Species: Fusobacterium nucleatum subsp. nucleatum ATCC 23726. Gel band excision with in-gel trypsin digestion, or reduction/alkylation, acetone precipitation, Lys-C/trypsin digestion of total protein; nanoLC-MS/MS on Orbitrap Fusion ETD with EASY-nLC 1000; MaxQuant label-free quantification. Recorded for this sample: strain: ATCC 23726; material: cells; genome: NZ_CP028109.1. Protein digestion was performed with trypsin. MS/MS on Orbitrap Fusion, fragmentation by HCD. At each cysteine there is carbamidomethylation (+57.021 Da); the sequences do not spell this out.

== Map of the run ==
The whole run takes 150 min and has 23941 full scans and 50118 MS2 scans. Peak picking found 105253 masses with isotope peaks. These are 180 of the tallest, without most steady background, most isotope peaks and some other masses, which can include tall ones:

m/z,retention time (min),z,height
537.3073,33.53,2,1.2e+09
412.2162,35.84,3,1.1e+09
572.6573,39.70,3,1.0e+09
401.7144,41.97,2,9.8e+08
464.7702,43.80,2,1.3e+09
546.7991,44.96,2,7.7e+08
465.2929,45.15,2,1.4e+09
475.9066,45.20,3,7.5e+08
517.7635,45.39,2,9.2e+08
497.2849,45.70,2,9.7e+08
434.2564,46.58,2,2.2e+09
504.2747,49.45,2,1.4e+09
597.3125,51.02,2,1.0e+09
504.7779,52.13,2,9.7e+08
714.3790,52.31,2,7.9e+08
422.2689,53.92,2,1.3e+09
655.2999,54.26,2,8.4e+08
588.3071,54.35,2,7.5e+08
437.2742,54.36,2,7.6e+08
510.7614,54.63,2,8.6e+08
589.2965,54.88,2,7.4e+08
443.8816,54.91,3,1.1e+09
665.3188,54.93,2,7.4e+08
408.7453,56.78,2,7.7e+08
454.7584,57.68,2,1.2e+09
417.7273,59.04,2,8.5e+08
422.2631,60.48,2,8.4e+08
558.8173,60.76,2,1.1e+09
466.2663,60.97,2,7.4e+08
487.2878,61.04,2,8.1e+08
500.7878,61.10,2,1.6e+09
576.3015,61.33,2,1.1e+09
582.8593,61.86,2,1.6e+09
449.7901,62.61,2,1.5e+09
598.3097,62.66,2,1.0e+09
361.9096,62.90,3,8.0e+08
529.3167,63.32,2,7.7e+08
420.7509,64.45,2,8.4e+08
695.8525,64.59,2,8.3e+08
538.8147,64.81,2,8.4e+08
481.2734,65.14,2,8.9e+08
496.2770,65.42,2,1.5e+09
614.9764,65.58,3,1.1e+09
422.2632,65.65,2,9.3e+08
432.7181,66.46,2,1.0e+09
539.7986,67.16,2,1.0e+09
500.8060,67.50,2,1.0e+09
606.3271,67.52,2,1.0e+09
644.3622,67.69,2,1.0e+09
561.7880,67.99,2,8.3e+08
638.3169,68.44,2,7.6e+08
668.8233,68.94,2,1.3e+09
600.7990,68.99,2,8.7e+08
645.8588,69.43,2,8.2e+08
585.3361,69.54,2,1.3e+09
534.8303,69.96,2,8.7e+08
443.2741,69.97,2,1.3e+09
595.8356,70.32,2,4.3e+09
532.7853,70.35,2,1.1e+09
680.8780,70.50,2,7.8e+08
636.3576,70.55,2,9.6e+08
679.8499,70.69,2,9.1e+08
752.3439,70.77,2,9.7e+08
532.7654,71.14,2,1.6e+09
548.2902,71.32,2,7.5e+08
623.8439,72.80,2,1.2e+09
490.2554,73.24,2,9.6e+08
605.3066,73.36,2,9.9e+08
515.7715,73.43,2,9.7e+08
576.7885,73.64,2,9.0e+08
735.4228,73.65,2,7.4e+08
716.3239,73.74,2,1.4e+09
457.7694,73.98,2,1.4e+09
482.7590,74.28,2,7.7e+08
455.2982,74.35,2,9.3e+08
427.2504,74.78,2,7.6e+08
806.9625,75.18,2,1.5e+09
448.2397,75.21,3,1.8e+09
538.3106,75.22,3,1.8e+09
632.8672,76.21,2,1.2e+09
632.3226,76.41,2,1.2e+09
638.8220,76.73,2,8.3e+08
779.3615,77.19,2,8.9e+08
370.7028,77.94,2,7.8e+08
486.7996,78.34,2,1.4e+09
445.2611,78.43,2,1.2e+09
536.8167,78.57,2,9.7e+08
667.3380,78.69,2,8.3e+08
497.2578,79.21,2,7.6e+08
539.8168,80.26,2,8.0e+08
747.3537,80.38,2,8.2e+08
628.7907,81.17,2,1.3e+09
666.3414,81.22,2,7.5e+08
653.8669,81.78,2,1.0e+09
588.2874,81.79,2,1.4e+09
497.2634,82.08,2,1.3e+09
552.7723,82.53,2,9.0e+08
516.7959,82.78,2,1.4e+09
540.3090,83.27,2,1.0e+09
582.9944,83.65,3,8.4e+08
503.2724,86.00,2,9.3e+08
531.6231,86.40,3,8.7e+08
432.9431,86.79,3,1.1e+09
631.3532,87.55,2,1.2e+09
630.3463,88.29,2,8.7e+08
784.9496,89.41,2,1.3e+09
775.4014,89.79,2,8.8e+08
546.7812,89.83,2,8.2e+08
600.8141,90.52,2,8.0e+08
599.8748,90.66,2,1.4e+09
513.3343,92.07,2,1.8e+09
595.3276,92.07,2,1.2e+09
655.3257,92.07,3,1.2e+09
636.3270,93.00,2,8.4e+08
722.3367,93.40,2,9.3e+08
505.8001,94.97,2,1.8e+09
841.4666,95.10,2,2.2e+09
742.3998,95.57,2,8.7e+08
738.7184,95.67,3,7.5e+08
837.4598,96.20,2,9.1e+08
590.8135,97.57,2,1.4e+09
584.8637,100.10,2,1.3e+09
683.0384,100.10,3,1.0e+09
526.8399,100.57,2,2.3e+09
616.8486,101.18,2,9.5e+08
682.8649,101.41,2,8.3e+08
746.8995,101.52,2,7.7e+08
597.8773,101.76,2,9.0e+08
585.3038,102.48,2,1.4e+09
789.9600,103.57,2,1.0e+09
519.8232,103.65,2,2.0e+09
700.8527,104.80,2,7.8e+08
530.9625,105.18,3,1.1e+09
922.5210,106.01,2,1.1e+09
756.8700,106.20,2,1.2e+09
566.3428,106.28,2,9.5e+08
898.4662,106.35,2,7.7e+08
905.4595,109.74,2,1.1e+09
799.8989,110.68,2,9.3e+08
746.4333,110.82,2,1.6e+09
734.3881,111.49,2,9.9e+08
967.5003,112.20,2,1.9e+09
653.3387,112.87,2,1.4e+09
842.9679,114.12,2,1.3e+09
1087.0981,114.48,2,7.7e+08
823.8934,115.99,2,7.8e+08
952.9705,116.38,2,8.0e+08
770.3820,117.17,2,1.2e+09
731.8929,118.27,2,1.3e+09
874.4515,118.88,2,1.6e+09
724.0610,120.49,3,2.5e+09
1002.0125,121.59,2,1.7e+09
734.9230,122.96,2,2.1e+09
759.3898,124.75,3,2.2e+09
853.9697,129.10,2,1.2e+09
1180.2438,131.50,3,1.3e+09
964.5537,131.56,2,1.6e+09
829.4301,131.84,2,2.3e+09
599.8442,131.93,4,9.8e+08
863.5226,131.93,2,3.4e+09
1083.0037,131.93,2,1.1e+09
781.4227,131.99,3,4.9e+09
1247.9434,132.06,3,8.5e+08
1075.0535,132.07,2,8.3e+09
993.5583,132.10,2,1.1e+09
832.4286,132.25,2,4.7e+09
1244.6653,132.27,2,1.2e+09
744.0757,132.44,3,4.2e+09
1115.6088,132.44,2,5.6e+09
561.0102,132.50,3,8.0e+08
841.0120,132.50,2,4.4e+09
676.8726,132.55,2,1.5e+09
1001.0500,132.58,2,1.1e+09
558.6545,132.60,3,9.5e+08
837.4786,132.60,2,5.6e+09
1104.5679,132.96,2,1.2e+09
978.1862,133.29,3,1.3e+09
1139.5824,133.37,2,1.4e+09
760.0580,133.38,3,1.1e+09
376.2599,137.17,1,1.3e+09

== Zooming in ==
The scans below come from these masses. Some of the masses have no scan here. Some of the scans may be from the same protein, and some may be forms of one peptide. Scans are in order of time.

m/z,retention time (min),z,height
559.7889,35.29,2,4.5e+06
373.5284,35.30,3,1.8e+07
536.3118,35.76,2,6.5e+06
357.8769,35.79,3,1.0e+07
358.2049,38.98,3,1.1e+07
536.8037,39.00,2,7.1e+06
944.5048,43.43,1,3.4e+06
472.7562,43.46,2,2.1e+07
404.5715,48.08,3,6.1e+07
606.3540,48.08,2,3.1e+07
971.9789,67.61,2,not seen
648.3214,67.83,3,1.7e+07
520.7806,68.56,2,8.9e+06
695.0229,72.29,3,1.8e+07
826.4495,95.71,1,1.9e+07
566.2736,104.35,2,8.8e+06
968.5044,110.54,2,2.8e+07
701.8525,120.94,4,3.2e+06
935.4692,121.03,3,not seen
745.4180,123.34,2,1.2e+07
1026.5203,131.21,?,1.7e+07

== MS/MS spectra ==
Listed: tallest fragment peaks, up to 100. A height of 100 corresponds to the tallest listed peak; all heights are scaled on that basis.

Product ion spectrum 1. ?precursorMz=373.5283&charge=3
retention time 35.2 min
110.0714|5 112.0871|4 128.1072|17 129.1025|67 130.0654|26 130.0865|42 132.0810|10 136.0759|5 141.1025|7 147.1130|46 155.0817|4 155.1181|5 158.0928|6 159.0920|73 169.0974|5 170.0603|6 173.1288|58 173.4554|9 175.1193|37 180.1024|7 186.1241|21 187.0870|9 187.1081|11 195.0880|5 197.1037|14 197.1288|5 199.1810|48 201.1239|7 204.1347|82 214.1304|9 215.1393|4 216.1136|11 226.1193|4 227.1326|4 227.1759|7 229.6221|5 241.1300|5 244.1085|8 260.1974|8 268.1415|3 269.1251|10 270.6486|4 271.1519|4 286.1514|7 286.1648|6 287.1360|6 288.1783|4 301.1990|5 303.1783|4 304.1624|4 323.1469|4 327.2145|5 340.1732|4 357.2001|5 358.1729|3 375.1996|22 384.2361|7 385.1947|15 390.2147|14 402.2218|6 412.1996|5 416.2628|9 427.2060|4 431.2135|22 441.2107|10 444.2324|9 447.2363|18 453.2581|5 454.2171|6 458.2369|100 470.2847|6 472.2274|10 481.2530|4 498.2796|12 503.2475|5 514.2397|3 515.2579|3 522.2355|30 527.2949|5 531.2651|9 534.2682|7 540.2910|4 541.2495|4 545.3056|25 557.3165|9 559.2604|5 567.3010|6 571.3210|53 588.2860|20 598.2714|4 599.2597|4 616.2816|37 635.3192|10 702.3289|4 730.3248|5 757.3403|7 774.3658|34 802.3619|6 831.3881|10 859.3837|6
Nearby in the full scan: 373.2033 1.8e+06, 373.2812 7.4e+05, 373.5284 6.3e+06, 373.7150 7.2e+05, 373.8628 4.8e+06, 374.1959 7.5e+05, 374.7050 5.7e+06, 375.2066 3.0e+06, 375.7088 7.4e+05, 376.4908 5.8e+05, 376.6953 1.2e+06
Peptide: IGRGNSSGWGK
Estimated probability: 0.99
Source protein: Large ribosomal subunit protein uL15 (rplO, Q8RIH5)
Annotated peaks:
ion	m/z
imm R-NH3	112.09
y1-H2O	129.10
y1-NH3	130.09
y1	147.11
imm W	159.09
y2-H2O	186.12
y2-NH3	187.11
y2	204.13
b5-NH3++	241.13
int(GRG)	271.15
b3	327.21
b4	384.24
int(GRGN)	385.19
y3	390.21
y4	447.24
a5	470.28
b5-NH3	481.25
b5	498.28
y10++	503.25
y5	534.27
b6-H2O	567.30

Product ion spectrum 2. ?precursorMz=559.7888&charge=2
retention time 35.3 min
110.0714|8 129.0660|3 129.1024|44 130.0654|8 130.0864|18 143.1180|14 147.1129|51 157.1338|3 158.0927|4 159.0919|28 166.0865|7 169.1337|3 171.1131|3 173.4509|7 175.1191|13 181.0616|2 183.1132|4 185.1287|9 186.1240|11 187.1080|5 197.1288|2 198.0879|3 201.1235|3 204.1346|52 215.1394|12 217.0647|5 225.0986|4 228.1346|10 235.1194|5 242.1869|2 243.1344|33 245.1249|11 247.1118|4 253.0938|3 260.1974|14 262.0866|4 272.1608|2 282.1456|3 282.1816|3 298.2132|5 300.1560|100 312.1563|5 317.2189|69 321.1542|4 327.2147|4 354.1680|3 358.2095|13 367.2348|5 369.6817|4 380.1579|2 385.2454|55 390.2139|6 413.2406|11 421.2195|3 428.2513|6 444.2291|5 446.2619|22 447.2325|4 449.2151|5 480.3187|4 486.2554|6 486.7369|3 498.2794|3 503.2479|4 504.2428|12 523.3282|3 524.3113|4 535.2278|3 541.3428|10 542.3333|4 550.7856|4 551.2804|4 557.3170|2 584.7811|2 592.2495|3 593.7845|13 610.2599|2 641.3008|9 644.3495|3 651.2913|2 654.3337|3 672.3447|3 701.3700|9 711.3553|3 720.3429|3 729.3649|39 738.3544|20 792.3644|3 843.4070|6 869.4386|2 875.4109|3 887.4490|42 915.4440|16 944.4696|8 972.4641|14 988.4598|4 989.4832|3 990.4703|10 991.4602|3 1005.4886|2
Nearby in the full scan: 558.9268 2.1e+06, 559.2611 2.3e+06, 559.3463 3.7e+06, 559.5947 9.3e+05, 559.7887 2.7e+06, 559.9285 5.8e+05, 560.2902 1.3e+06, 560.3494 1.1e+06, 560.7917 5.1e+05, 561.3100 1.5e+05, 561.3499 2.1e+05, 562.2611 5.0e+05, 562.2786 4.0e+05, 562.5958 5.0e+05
Same neutral mass as scan 1, at another charge and at about the same time. The peaks in common include scan 1's b3, b5, y1, y2, y3, y4 and y10++.
Peptide: IGRGNSSGWGK
Estimated probability: 0.99
Source protein: Large ribosomal subunit protein uL15 (rplO, Q8RIH5)
Annotated peaks:
ion	m/z
y1-H2O	129.10
y1-NH3	130.09
a2	143.12
y1	147.11
imm W	159.09
b2	171.11
y2-H2O	186.12
y2-NH3	187.11
y2	204.13
b3	327.21
y3	390.21
y4	447.23
b10++	486.74
b5	498.28
y10++	503.25
p-H2O++	550.79
p-NH3++	551.28
a7	644.35
b7-H2O	654.33
b7	672.34
a8	701.37
b8-H2O	711.36
b8	729.36
y8	792.36
a9	887.45
b9	915.44
a10	944.47
b10	972.46
y10-NH3	988.46
y10	1005.49
Looks chimeric with: GAVM[Oxidation]NPVDHPHGGGEGK [z=3] - b2 129.07, b3 228.13, y6 504.24, y7 641.30, y8 738.35, y9 875.41

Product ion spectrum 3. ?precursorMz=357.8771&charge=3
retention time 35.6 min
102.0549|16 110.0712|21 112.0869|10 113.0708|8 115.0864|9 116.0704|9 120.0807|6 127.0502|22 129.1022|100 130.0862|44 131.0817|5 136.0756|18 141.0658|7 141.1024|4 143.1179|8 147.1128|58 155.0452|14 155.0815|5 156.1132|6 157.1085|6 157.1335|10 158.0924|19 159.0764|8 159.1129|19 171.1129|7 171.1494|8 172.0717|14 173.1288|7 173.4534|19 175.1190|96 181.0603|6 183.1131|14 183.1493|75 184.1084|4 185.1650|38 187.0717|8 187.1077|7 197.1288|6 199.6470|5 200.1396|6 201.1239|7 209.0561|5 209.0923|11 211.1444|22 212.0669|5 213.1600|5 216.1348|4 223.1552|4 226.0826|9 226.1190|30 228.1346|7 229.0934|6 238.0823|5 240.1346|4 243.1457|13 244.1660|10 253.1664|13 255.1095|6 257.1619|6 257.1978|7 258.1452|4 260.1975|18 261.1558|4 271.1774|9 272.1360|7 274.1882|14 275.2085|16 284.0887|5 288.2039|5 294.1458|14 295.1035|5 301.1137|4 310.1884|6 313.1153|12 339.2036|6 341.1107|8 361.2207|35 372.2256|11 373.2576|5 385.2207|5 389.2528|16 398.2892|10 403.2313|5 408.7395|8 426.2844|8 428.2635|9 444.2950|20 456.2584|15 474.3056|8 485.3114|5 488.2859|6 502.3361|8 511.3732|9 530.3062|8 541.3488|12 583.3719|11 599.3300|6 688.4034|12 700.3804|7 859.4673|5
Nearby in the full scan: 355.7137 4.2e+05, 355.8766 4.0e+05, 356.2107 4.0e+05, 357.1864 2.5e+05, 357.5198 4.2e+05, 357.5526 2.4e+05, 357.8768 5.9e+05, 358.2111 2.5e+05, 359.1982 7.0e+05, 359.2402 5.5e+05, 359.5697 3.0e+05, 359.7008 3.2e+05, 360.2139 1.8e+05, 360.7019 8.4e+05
Peptide: VLGNGELNKK
Estimated probability: 0.99
Source protein: Large ribosomal subunit protein uL15 (rplO, Q8RIH5)
Annotated peaks:
ion	m/z
imm E	102.05
y1-H2O	129.10
y1-NH3	130.09
y1	147.11
a2	185.17
b2	213.16
y2-H2O	257.20
y2	275.21
y3-NH3	372.23
y3	389.25
y4-NH3	485.31
y4	502.34
y6	688.40
y8	859.47

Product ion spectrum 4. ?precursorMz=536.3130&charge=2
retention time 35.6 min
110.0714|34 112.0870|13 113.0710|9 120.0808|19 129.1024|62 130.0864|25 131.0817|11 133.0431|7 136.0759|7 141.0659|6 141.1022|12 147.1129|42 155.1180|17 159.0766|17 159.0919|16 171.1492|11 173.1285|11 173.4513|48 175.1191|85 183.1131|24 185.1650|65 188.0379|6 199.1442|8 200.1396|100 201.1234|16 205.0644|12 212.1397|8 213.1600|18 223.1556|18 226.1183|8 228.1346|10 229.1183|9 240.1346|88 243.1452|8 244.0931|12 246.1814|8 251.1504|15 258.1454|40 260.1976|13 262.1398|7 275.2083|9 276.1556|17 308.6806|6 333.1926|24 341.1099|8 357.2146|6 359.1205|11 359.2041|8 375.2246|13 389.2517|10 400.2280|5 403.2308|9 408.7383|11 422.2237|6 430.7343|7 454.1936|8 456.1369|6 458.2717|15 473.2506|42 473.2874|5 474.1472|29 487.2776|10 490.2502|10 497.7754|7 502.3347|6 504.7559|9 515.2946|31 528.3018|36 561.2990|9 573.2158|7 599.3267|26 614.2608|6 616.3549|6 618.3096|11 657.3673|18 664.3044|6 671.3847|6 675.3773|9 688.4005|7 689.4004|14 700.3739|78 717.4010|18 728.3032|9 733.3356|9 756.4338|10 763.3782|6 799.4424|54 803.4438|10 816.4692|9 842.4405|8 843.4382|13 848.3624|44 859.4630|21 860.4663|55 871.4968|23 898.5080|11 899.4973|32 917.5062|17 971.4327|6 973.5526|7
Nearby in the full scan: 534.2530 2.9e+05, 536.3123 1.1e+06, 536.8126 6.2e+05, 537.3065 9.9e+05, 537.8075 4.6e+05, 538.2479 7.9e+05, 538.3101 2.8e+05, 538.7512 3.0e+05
Same neutral mass as scan 3, at another charge and at about the same time. Shared peaks include scan 3's b2, y1, y2, y3, y4, y6 and y8.
Peptide: VLGNGELNKK
Estimated probability: 0.90
Source protein: Large ribosomal subunit protein uL15 (rplO, Q8RIH5)
Annotated peaks:
ion	m/z
y1-H2O	129.10
y1-NH3	130.09
y1	147.11
a2	185.17
b2	213.16
y2	275.21
y3	389.25
y4	502.33
y6	688.40
y8-NH3	842.44
y8	859.46

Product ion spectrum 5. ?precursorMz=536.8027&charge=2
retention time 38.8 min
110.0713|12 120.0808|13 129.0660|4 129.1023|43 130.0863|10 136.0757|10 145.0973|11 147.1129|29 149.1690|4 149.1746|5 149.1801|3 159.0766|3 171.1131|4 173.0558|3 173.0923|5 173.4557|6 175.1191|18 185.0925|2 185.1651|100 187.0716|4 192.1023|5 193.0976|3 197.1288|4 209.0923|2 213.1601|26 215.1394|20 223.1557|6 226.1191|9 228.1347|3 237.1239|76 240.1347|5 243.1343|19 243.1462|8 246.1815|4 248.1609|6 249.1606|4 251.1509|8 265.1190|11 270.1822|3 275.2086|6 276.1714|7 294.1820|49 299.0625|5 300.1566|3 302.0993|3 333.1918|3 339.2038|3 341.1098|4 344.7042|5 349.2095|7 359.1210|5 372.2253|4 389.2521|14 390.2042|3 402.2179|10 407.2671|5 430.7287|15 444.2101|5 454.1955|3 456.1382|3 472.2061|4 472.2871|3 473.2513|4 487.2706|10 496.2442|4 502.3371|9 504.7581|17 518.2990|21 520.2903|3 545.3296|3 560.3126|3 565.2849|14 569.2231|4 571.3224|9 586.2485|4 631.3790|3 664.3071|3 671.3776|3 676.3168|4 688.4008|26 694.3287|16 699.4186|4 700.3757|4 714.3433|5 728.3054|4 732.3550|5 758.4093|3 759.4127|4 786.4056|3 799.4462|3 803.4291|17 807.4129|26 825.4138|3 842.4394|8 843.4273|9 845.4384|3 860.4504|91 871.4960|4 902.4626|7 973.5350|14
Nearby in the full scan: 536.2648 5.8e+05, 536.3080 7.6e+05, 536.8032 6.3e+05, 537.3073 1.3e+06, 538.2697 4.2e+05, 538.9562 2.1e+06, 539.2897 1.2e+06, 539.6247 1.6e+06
Against scan 4, this peptide measures about 0.98 Da heavier. Shared peaks include scan 4's b2, y1, y2, y3, y4 and y6. Moved by the same mass: that scan's y8 to 860.45.
Peptide: VLGN[Deamidated]GELNKK
Estimated probability: 0.99
Source protein: Large ribosomal subunit protein uL15 (rplO, Q8RIH5)
Annotated peaks:
ion	m/z
y1-H2O	129.10
y1-NH3	130.09
y1	147.11
a2	185.17
b2	213.16
b3	270.18
y2	275.21
int(GEL)	300.16
int(N[Deamidated]GE)	302.10
y6++	344.70
int(GN[Deamidated]GE)	359.12
y3-NH3	372.23
y3	389.25
y7++	402.22
y8++	430.73
y9++	487.27
y4	502.34
y5	631.38
y6-NH3	671.38
y6	688.40
y7-NH3	786.41
y7	803.43
y8-H2O	842.44
y8-NH3	843.43
y8	860.45
y9	973.54

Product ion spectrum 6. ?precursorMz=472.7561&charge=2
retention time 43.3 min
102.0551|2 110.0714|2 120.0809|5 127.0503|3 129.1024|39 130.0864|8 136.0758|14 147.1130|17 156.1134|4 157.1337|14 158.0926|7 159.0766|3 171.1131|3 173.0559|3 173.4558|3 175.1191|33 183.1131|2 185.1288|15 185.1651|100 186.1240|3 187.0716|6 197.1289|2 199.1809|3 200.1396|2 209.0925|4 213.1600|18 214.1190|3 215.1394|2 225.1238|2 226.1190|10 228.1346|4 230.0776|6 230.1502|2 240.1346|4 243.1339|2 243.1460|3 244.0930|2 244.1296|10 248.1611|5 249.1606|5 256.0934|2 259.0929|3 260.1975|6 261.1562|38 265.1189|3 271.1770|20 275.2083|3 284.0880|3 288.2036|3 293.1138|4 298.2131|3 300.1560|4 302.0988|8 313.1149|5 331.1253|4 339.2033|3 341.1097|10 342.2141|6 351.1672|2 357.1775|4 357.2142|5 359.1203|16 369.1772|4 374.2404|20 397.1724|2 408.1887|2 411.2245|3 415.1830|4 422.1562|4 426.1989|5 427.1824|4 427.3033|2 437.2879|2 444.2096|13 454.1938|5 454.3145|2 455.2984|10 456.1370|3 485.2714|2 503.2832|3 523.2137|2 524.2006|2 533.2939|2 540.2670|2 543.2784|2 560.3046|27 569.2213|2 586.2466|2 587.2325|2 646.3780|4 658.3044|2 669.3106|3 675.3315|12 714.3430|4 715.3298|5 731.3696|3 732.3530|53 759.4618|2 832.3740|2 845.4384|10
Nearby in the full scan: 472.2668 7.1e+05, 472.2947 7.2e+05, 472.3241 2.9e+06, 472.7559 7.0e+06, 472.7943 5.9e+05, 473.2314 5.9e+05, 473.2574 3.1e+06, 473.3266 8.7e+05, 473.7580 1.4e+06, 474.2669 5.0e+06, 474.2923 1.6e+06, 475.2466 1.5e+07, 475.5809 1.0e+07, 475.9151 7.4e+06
Relative to scan 5, the neutral mass is about 128.09 Da lighter. The peaks in common include that scan's b2 and y1. Shifted by that mass: scan 5's y3 to 261.16 (y2 here), y4 to 374.24 (y3 here), y5 to 503.28 (y4 here), y6 to 560.30 (y5 here), y7 to 675.33 (y6 here).
Peptide: VLGN[Deamidated]GELNK
Estimated probability: 0.99
Source protein: Large ribosomal subunit protein uL15 (rplO, Q8RIH5)
Annotated peaks:
ion	m/z
imm E	102.06
y1-H2O	129.10
y1-NH3	130.09
y1	147.11
int(GE-CO)	159.08
int(LG)	171.11
int(GN[Deamidated])	173.06
a2	185.17
int(GE)	187.07
int(LN-CO)	200.14
b2	213.16
int(EL-CO)	215.14
int(EL-H2O)	225.12
int(LN)	228.13
int(GN[Deamidated]G)	230.08
int(EL)	243.13
y2-H2O	243.15
y2-NH3	244.13
y2	261.16
int(N[Deamidated]GE-H2O)	284.09
int(GEL)	300.16
int(N[Deamidated]GE)	302.10
int(ELN)	357.18
y3-NH3	357.21
int(GN[Deamidated]GE)	359.12
y3	374.24
int(N[Deamidated]GEL)	415.18
y4-H2O	485.27
y4	503.28
y5-NH3	543.28
y5	560.30
y6-NH3	658.30
y6	675.33
y7-H2O	714.34
y7-NH3	715.33
y7	732.35
y8	845.44

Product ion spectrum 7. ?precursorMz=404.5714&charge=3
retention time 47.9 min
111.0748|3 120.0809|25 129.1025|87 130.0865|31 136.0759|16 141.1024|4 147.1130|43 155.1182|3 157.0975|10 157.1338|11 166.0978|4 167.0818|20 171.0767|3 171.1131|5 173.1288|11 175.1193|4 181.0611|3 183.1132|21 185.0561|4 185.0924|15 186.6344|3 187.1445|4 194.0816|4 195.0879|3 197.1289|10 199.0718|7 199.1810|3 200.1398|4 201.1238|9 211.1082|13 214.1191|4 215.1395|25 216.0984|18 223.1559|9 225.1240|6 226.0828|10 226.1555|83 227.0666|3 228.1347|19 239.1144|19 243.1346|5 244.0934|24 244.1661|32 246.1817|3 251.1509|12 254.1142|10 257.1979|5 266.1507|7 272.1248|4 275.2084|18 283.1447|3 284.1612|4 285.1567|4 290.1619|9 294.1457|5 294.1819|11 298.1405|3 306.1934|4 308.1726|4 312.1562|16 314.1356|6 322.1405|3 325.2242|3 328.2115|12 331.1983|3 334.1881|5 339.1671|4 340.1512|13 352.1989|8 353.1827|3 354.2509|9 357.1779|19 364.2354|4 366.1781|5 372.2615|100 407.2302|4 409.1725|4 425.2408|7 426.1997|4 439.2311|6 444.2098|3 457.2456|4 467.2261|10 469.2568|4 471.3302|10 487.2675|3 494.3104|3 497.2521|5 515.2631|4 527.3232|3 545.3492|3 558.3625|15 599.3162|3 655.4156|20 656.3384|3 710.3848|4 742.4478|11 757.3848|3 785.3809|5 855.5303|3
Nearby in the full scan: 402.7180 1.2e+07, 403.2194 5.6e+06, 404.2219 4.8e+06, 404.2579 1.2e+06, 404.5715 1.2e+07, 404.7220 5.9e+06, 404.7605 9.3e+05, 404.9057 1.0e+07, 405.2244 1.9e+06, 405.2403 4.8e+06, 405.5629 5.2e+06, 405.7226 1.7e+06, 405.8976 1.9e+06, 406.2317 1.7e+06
Peptide: LNELSPSVPKK
Estimated probability: 0.99
Source protein: Large ribosomal subunit protein uL15 (rplO, Q8RIH5)
Annotated peaks:
ion	m/z
y1-H2O	129.10
y1-NH3	130.09
y1	147.11
y3++	186.63
a2	200.14
b2-NH3	211.11
b2	228.13
int(SPS-H2O)	254.11
y2-H2O	257.20
int(PSV-H2O)	266.15
int(SPS)	272.12
y2	275.21
int(PSV)	284.16
int(VPK)	325.22
y6++	328.21
b3-H2O	339.17
b3-NH3	340.15
y3-H2O	354.25
b3	357.18
y3	372.26
int(NELS)	444.21
y4	471.33
y5	558.36
y6	655.42
y7	742.45
y8	855.53

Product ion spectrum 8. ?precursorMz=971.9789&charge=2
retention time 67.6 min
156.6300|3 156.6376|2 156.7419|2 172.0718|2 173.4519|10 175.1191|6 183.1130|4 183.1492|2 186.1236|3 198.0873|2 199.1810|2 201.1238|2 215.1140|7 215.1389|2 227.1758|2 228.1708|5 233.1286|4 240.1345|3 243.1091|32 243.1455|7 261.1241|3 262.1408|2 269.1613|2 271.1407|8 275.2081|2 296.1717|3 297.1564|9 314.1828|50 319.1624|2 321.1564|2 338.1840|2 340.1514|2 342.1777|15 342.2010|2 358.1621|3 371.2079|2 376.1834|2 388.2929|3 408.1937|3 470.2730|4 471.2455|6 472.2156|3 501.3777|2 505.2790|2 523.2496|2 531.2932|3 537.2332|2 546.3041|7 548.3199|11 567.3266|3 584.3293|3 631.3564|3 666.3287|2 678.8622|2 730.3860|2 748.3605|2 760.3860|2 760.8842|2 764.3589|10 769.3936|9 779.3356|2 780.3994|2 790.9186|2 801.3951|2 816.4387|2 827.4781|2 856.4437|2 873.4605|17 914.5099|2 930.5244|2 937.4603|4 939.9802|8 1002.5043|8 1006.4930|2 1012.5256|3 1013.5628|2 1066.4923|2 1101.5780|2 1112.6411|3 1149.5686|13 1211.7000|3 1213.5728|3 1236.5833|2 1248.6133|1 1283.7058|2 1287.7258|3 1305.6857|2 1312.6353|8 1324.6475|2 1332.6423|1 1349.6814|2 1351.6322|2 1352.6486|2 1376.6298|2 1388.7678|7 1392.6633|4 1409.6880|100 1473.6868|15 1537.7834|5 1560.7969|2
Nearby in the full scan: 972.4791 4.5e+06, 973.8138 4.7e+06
Peptide: AGGGVKPYFEGGQM[Oxidation]PIYR
Estimated probability: 0.99
Source protein: Large ribosomal subunit protein uL15 (rplO, Q8RIH5)
Annotated peaks:
ion	m/z
int(GGG)	172.07
y1	175.12
a4	215.11
b4	243.11
int(GGGV)	271.14
a5	314.18
y2-NH3	321.16
y2	338.18
b5	342.18
int(PYF)	408.19
b6	470.27
y4-NH3	531.29
int(PYFE)	537.23
y4	548.32
b7	567.33
y5-CH4SO	631.36
b8	730.39
y13-CH4SO++	769.39
y13++	801.40
y7-CH4SO	816.44
y8-CH4SO	873.46
y8	937.46
p-CH4SO++	939.98
y9-CH4SO	1002.50
b10	1006.49
y9	1066.49
y10-CH4SO	1149.57
y10	1213.57
b13	1248.61
y11-CH4SO	1312.64
y11	1376.63
y12-CH4SO	1409.69
y12	1473.69
y13-CH4SO	1537.78

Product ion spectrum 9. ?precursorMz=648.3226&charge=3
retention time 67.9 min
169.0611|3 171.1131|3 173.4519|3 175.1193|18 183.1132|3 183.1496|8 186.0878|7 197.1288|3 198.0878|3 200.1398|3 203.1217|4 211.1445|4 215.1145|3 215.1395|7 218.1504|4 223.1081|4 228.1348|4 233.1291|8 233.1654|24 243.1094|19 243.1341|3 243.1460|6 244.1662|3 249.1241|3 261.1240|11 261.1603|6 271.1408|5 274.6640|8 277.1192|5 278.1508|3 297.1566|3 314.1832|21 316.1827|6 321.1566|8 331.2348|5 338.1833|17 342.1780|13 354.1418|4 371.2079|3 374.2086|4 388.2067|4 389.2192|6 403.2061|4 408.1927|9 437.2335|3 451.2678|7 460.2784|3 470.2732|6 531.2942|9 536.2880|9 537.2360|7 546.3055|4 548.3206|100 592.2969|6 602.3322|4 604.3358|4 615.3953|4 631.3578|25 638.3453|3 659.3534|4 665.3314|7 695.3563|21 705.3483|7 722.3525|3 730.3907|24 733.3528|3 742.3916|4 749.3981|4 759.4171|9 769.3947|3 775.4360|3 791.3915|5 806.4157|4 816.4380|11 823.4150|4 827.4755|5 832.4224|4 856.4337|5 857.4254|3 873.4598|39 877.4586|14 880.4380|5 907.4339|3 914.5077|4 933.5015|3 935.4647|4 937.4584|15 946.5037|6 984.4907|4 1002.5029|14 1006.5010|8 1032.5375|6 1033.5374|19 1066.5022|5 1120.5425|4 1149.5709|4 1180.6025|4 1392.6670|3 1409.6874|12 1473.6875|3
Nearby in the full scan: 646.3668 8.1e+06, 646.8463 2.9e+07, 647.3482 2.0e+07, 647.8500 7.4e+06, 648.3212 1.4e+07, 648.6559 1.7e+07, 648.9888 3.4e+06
Same neutral mass as scan 8, in a different charge state and at about the same time. Recurring here: that scan's b8, b10, y1, y2, y4, y8, y9 and y12.
Peptide: AGGGVKPYFEGGQM[Oxidation]PIYR
Estimated probability: 0.99
Source protein: Large ribosomal subunit protein uL15 (rplO, Q8RIH5)
Annotated peaks:
ion	m/z
y1	175.12
b3	186.09
a4	215.11
b4	243.11
int(GGGV)	271.14
y4++	274.66
a5	314.18
y2-NH3	321.16
y2	338.18
b5	342.18
int(PIY)	374.21
int(KPY)	389.22
int(PYF)	408.19
y3	451.27
b6	470.27
y4-NH3	531.29
int(KPYF)	536.29
int(PYFE)	537.24
y4	548.32
y5-CH4SO	631.36
y5	695.36
b8	730.39
y6-CH4SO	759.42
y7-CH4SO	816.44
y6	823.42
y8-CH4SO	873.46
b9	877.46
y7	880.44
y8	937.46
y9-CH4SO	1002.50
b10	1006.50
y9	1066.50
b12	1120.54
y10-CH4SO	1149.57
y12-CH4SO	1409.69
y12	1473.69

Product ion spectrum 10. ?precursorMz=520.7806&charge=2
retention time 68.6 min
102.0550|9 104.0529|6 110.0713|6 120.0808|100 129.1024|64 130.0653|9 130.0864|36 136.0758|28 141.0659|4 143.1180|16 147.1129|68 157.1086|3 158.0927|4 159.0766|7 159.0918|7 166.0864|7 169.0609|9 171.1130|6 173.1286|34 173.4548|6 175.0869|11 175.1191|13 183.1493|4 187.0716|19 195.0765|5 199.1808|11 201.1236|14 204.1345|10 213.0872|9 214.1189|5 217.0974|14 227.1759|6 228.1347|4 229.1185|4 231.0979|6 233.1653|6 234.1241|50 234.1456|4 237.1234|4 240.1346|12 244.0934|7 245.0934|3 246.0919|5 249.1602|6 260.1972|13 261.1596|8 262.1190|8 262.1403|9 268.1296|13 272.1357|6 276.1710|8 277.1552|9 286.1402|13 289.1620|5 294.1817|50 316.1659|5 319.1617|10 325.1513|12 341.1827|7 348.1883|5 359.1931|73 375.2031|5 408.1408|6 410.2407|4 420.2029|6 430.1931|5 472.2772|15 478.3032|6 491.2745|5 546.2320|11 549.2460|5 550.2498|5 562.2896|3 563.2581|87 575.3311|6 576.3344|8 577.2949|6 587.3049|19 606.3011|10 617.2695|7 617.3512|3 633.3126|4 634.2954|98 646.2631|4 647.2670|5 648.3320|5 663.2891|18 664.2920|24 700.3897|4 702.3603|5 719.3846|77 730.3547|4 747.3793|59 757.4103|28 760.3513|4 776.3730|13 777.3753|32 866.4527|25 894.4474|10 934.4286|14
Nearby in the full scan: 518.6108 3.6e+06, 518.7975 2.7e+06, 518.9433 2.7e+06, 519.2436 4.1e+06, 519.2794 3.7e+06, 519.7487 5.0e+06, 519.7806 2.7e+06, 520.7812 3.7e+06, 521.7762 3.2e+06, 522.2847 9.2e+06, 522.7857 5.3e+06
Peptide: RGFSN[Deamidated]AIFK
Estimated probability: 0.95
Source protein: Large ribosomal subunit protein uL15 (rplO, Q8RIH5)
Annotated peaks:
ion	m/z
imm F	120.08
y1-H2O	129.10
y1-NH3	130.09
y1	147.11
y2-H2O	276.17
y2-NH3	277.16
y2	294.18
y4	478.30
b5-NH3	546.23
b5	563.26
a6	606.30
b6-NH3	617.27
b6	634.30
a7	719.38
b7-NH3	730.35
b7	747.38
a8	866.45
b8	894.45

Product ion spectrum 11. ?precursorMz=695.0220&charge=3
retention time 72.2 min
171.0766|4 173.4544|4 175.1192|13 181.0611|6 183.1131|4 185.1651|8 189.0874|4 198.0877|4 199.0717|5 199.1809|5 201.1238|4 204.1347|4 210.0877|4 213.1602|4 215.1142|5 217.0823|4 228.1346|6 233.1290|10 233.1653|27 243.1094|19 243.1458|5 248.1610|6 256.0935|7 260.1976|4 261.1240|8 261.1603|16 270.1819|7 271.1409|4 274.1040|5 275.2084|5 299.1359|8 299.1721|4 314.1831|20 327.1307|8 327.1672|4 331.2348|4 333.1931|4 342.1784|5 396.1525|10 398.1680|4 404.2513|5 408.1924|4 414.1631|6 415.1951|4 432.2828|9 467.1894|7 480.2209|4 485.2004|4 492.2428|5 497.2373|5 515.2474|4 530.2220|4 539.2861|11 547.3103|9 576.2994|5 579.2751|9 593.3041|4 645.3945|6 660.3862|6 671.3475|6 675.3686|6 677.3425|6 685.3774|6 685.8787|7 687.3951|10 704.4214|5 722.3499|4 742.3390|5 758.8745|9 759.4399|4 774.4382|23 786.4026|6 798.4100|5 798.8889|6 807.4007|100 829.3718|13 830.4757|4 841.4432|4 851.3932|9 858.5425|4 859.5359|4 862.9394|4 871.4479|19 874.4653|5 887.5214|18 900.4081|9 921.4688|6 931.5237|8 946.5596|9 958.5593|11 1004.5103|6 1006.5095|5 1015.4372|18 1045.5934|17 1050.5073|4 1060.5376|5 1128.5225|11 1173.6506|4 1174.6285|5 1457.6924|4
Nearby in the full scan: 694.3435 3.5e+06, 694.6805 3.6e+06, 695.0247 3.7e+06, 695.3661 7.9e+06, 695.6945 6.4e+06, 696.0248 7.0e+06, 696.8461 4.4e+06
Compared with scan 9, this peptide measures about 140.10 Da heavier. Recurring here: scan 9's b4, b5, b10 and y1.
Peptide: AGGGVKPYFEGGQMPIYRR
Estimated probability: 0.90
Source protein: Large ribosomal subunit protein uL15 (rplO, Q8RIH5)
Annotated peaks:
ion	m/z
y1	175.12
a4	215.11
b4	243.11
int(GGGV)	271.14
a5	314.18
b5	342.18
int(PYF)	408.19
y9++	539.29
y18+++	671.35
y11++	677.34
y5-NH3	687.40
y5	704.42
y12++	758.87
y13-NH3++	798.89
y13++	807.40
y14-NH3++	862.94
y14++	871.45
b10	1006.51
y9-NH3	1060.54
Looks chimeric with: ESGASAINIDTAIK [z=2] - b2 217.08, y2 260.20, b3 274.10, y3 331.23, y4 432.28, y5 547.31, y7 774.44, y8 887.52, y9 958.56, y10 1045.59, y12 1173.65

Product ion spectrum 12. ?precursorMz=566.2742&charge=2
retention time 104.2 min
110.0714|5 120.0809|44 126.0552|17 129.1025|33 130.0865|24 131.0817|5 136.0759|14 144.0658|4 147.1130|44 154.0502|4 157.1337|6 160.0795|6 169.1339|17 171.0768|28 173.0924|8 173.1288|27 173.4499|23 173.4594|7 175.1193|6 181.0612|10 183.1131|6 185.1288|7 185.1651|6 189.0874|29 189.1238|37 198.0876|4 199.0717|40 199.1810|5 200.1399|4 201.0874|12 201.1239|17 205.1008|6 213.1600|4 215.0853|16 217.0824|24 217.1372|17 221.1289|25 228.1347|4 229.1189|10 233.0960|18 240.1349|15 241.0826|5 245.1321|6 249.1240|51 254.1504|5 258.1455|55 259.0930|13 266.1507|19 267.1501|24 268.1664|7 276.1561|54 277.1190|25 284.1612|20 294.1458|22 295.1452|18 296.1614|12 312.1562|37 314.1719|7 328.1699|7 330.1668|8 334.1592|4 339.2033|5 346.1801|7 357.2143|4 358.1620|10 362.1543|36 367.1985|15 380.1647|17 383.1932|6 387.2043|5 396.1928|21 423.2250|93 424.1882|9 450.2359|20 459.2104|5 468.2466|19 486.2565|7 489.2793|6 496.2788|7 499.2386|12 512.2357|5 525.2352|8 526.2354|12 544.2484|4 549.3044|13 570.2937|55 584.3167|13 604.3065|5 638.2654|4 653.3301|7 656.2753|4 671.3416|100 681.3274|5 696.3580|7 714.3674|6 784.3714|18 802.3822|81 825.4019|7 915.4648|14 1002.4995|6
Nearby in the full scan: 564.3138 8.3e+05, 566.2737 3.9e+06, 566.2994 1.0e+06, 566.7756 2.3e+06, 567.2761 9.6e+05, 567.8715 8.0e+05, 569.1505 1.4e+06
Peptide: ESIMTFFEK
Estimated probability: 0.99
Source protein: Transcriptional regulator, GntR family (HMPREF0397_0649, D5RBR4)
Annotated peaks:
ion	m/z
imm F	120.08
y1-H2O	129.10
y1-NH3	130.09
y1	147.11
int(SI-CO)	173.13
int(SI-H2O)	183.11
a2	189.09
b2-H2O	199.07
int(SI)	201.12
int(MT-CO)	205.10
int(MT-H2O)	215.09
b2	217.08
int(IM-CO)	217.14
int(TF-CO)	221.13
int(MT)	233.10
int(IM)	245.13
int(TF)	249.12
y2-H2O	258.15
int(FF-CO)	267.15
y2	276.16
int(FE)	277.12
int(FF)	295.15
b3-H2O	312.16
int(IMT-H2O)	328.17
b3	330.17
int(IMT)	346.18
int(MTF-H2O)	362.15
int(MTF)	380.16
int(TFF)	396.19
y3	423.23
int(FFE)	424.19
int(TFFE)	525.24
b5-H2O	544.25
y4	570.29
y5-H2O	653.33
y5	671.34
y6-H2O	784.37
y6	802.38
y7	915.46
y8	1002.50

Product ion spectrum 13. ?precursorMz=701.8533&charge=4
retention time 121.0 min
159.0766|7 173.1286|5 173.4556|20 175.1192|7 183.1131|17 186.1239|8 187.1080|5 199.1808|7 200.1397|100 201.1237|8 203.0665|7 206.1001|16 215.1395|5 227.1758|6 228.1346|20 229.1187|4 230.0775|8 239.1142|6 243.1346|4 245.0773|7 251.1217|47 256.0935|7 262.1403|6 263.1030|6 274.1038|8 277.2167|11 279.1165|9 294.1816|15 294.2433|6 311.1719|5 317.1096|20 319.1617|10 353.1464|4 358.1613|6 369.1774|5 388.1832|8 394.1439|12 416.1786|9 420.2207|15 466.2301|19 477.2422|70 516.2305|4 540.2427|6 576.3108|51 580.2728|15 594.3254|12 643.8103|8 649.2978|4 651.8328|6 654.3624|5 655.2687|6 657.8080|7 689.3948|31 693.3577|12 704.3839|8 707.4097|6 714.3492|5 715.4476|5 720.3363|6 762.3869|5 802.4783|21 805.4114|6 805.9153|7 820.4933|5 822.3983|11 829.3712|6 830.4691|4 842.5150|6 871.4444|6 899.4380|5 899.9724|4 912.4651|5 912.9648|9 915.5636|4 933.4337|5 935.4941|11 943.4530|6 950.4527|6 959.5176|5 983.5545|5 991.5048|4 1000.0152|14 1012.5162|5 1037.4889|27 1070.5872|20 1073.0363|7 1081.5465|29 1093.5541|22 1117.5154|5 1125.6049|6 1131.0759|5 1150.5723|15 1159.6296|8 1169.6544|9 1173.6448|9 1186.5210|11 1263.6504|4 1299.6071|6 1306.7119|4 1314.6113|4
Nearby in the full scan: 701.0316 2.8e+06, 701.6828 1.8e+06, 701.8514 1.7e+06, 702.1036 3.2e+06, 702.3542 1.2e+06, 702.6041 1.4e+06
Peptide: NISDNVYEAIREHLLSQELNFGDK
Estimated probability: 0.99
Source protein: Transcriptional regulator, GntR family (HMPREF0397_0649, D5RBR4)
Annotated peaks:
ion	m/z
a2	200.14
b2	228.13
y2	262.14
int(SDN)	317.11
y3	319.16
int(SDNV)	416.18
y4	466.23
y5	580.27
y6	693.36
y7	822.40
y15++	899.97
y8-NH3	933.43
y16++	935.49
y8	950.45
y17-NH3++	991.50
y17++	1000.02
y9	1037.49
y18-NH3++	1073.04
y18++	1081.55
y19++	1131.08
y10	1150.57
y11	1263.65

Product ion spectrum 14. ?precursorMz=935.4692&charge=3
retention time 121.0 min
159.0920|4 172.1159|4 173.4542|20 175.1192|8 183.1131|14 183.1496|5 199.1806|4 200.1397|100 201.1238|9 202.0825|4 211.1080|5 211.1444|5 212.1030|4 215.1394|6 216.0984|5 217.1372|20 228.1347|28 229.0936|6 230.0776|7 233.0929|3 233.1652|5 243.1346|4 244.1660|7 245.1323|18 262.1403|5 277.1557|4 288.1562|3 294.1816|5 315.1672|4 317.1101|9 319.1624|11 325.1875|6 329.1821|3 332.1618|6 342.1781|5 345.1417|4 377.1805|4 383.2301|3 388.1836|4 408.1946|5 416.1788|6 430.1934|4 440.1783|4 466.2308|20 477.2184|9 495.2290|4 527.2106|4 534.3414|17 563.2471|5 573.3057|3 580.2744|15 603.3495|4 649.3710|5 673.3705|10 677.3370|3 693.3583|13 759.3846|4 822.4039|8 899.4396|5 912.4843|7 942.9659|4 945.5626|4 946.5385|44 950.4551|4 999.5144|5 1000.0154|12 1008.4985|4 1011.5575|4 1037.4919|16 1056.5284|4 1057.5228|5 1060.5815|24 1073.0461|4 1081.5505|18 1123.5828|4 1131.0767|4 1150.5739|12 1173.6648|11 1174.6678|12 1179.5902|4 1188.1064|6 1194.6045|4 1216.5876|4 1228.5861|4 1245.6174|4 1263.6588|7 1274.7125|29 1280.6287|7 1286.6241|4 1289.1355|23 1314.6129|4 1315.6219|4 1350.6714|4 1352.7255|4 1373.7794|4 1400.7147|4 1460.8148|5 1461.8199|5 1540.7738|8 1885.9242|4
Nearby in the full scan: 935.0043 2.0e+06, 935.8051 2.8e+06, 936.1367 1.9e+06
The same neutral mass as scan 13, at another charge and at about the same time. Shared peaks include scan 13's y7, y8, y9, y10, y11, y17++, y18++ and y19++.
Peptide: NISDNVYEAIREHLLSQELNFGDK
Estimated probability: 0.99
Source protein: Transcriptional regulator, GntR family (HMPREF0397_0649, D5RBR4)
Annotated peaks:
ion	m/z
int(IS-H2O)	183.11
a2	200.14
int(IS)	201.12
int(DN-CO)	202.08
b2-NH3	211.11
int(EL-CO)	215.14
int(SQ)	216.10
b2	228.13
int(DN)	230.08
int(EL)	243.13
y2	262.14
b3	315.17
int(SDN)	317.11
y3	319.16
int(LSQ)	329.18
int(SQE)	345.14
int(NVY)	377.18
int(SDNV)	416.18
b4	430.19
y4	466.23
b5-NH3	527.21
y5-NH3	563.25
y5	580.27
y6	693.36
y7	822.40
y8	950.46
y17++	1000.02
y9	1037.49
b18++	1056.53
y18-NH3++	1073.05
y18++	1081.55
y19++	1131.08
y10	1150.57
y20-NH3++	1179.59
y20++	1188.11
y21++	1245.62
y11	1263.66
y22-NH3++	1280.63
y22++	1289.14
y12	1400.71
Looks chimeric with: MIYSVTLNPSIDFIVR [z=2] - y1 175.12, b2 245.13, b3 408.19, b4 495.23, y4 534.34, y5 649.37, y8 946.54, y9 1060.58, y10 1173.66, y11 1274.71, y12 1373.78, y13 1460.81

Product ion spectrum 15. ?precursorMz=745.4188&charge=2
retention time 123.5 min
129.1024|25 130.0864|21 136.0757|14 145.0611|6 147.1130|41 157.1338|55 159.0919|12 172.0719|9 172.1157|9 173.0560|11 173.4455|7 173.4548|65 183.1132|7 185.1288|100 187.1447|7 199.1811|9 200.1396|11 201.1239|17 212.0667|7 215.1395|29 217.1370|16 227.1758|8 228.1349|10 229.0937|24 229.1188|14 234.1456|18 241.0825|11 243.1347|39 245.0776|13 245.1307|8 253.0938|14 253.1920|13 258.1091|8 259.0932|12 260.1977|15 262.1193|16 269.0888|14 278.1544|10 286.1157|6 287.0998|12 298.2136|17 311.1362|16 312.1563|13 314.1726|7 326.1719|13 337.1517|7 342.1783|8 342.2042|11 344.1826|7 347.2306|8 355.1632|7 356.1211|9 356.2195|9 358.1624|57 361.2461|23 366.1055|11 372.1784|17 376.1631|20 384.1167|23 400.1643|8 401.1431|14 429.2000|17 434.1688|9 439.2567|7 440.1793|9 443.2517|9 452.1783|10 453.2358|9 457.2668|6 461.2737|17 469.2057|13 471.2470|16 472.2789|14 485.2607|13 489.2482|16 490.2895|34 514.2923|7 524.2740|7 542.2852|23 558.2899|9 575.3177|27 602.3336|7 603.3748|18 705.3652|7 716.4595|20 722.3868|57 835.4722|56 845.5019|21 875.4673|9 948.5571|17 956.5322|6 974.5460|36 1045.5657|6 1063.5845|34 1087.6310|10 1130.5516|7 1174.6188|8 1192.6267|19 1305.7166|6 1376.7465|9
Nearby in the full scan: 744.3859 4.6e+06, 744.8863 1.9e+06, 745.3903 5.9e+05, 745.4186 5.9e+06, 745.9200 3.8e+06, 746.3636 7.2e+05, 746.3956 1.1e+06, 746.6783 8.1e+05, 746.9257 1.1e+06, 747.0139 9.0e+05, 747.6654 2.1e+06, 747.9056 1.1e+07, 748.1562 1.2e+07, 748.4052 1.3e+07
Peptide: IALEDIIFNNLSK
Estimated probability: 0.99
Source protein: Transcriptional regulator, GntR family (HMPREF0397_0649, D5RBR4)
Annotated peaks:
ion	m/z
y1-H2O	129.10
y1-NH3	130.09
y1	147.11
a2	157.13
b2	185.13
y2	234.15
b3	298.21
int(ALE)	314.17
int(NNL)	342.18
int(DII)	342.20
y3	347.23
int(LED)	358.16
int(FNN)	376.16
int(ALED)	429.20
y4	461.27
int(LEDI)	471.25
int(IFNN)	489.25
a5	514.29
b5-H2O	524.27
b5	542.29
y5-NH3	558.29
y5	575.32
y6-NH3	705.37
y6	722.39
y7	835.47
y8	948.56
y9-H2O	1045.57
y9	1063.58
y10-H2O	1174.62
y10	1192.63
y11	1305.72
y12	1376.75
Looks chimeric with: DGNNLEELIETLK [z=2] - b2 173.06, y2 260.20, b3 287.10, y3 361.25, b4 401.14, y4 490.29, y5 603.37, y6 716.46, y7 845.50, y8 974.55, y9 1087.63

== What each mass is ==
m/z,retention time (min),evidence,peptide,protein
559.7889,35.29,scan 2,IGRGNSSGWGK,rplO
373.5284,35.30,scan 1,IGRGNSSGWGK,rplO
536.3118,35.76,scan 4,VLGNGELNKK,rplO
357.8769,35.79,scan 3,VLGNGELNKK,rplO
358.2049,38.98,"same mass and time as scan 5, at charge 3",VLGN[Deamidated]GELNKK,rplO
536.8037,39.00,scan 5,VLGN[Deamidated]GELNKK,rplO
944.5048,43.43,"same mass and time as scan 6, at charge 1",VLGN[Deamidated]GELNK,rplO
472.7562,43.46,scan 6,VLGN[Deamidated]GELNK,rplO
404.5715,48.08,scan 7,LNELSPSVPKK,rplO
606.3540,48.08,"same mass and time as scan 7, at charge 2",LNELSPSVPKK,rplO
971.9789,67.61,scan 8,AGGGVKPYFEGGQM[Oxidation]PIYR,rplO
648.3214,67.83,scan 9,AGGGVKPYFEGGQM[Oxidation]PIYR,rplO
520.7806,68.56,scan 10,RGFSN[Deamidated]AIFK,rplO
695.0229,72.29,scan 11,AGGGVKPYFEGGQMPIYRR,rplO
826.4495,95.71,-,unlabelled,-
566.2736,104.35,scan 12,ESIMTFFEK,"Transcriptional regulator, GntR family (D5RBR4)"
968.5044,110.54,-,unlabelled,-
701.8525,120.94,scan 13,NISDNVYEAIREHLLSQELNFGDK,"Transcriptional regulator, GntR family (D5RBR4)"
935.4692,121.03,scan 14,NISDNVYEAIREHLLSQELNFGDK,"Transcriptional regulator, GntR family (D5RBR4)"
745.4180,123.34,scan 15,IALEDIIFNNLSK,"Transcriptional regulator, GntR family (D5RBR4)"
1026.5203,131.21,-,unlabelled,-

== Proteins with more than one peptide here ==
- Scans 1, 2, 3, 4, 5, 6, 7, 8, 9, 10 and 11: 7 peptides of Large ribosomal subunit protein uL15 (rplO, Q8RIH5). These scans cover residues 3-13, 18-28, 41-59, 63-71 and 112-121 of its 159 residues.
- Scans 12, 13, 14 and 15: 3 peptides of Transcriptional regulator, GntR family (HMPREF0397_0649, D5RBR4). These scans cover residues 7-30, 86-98 and 205-213 of its 218 residues.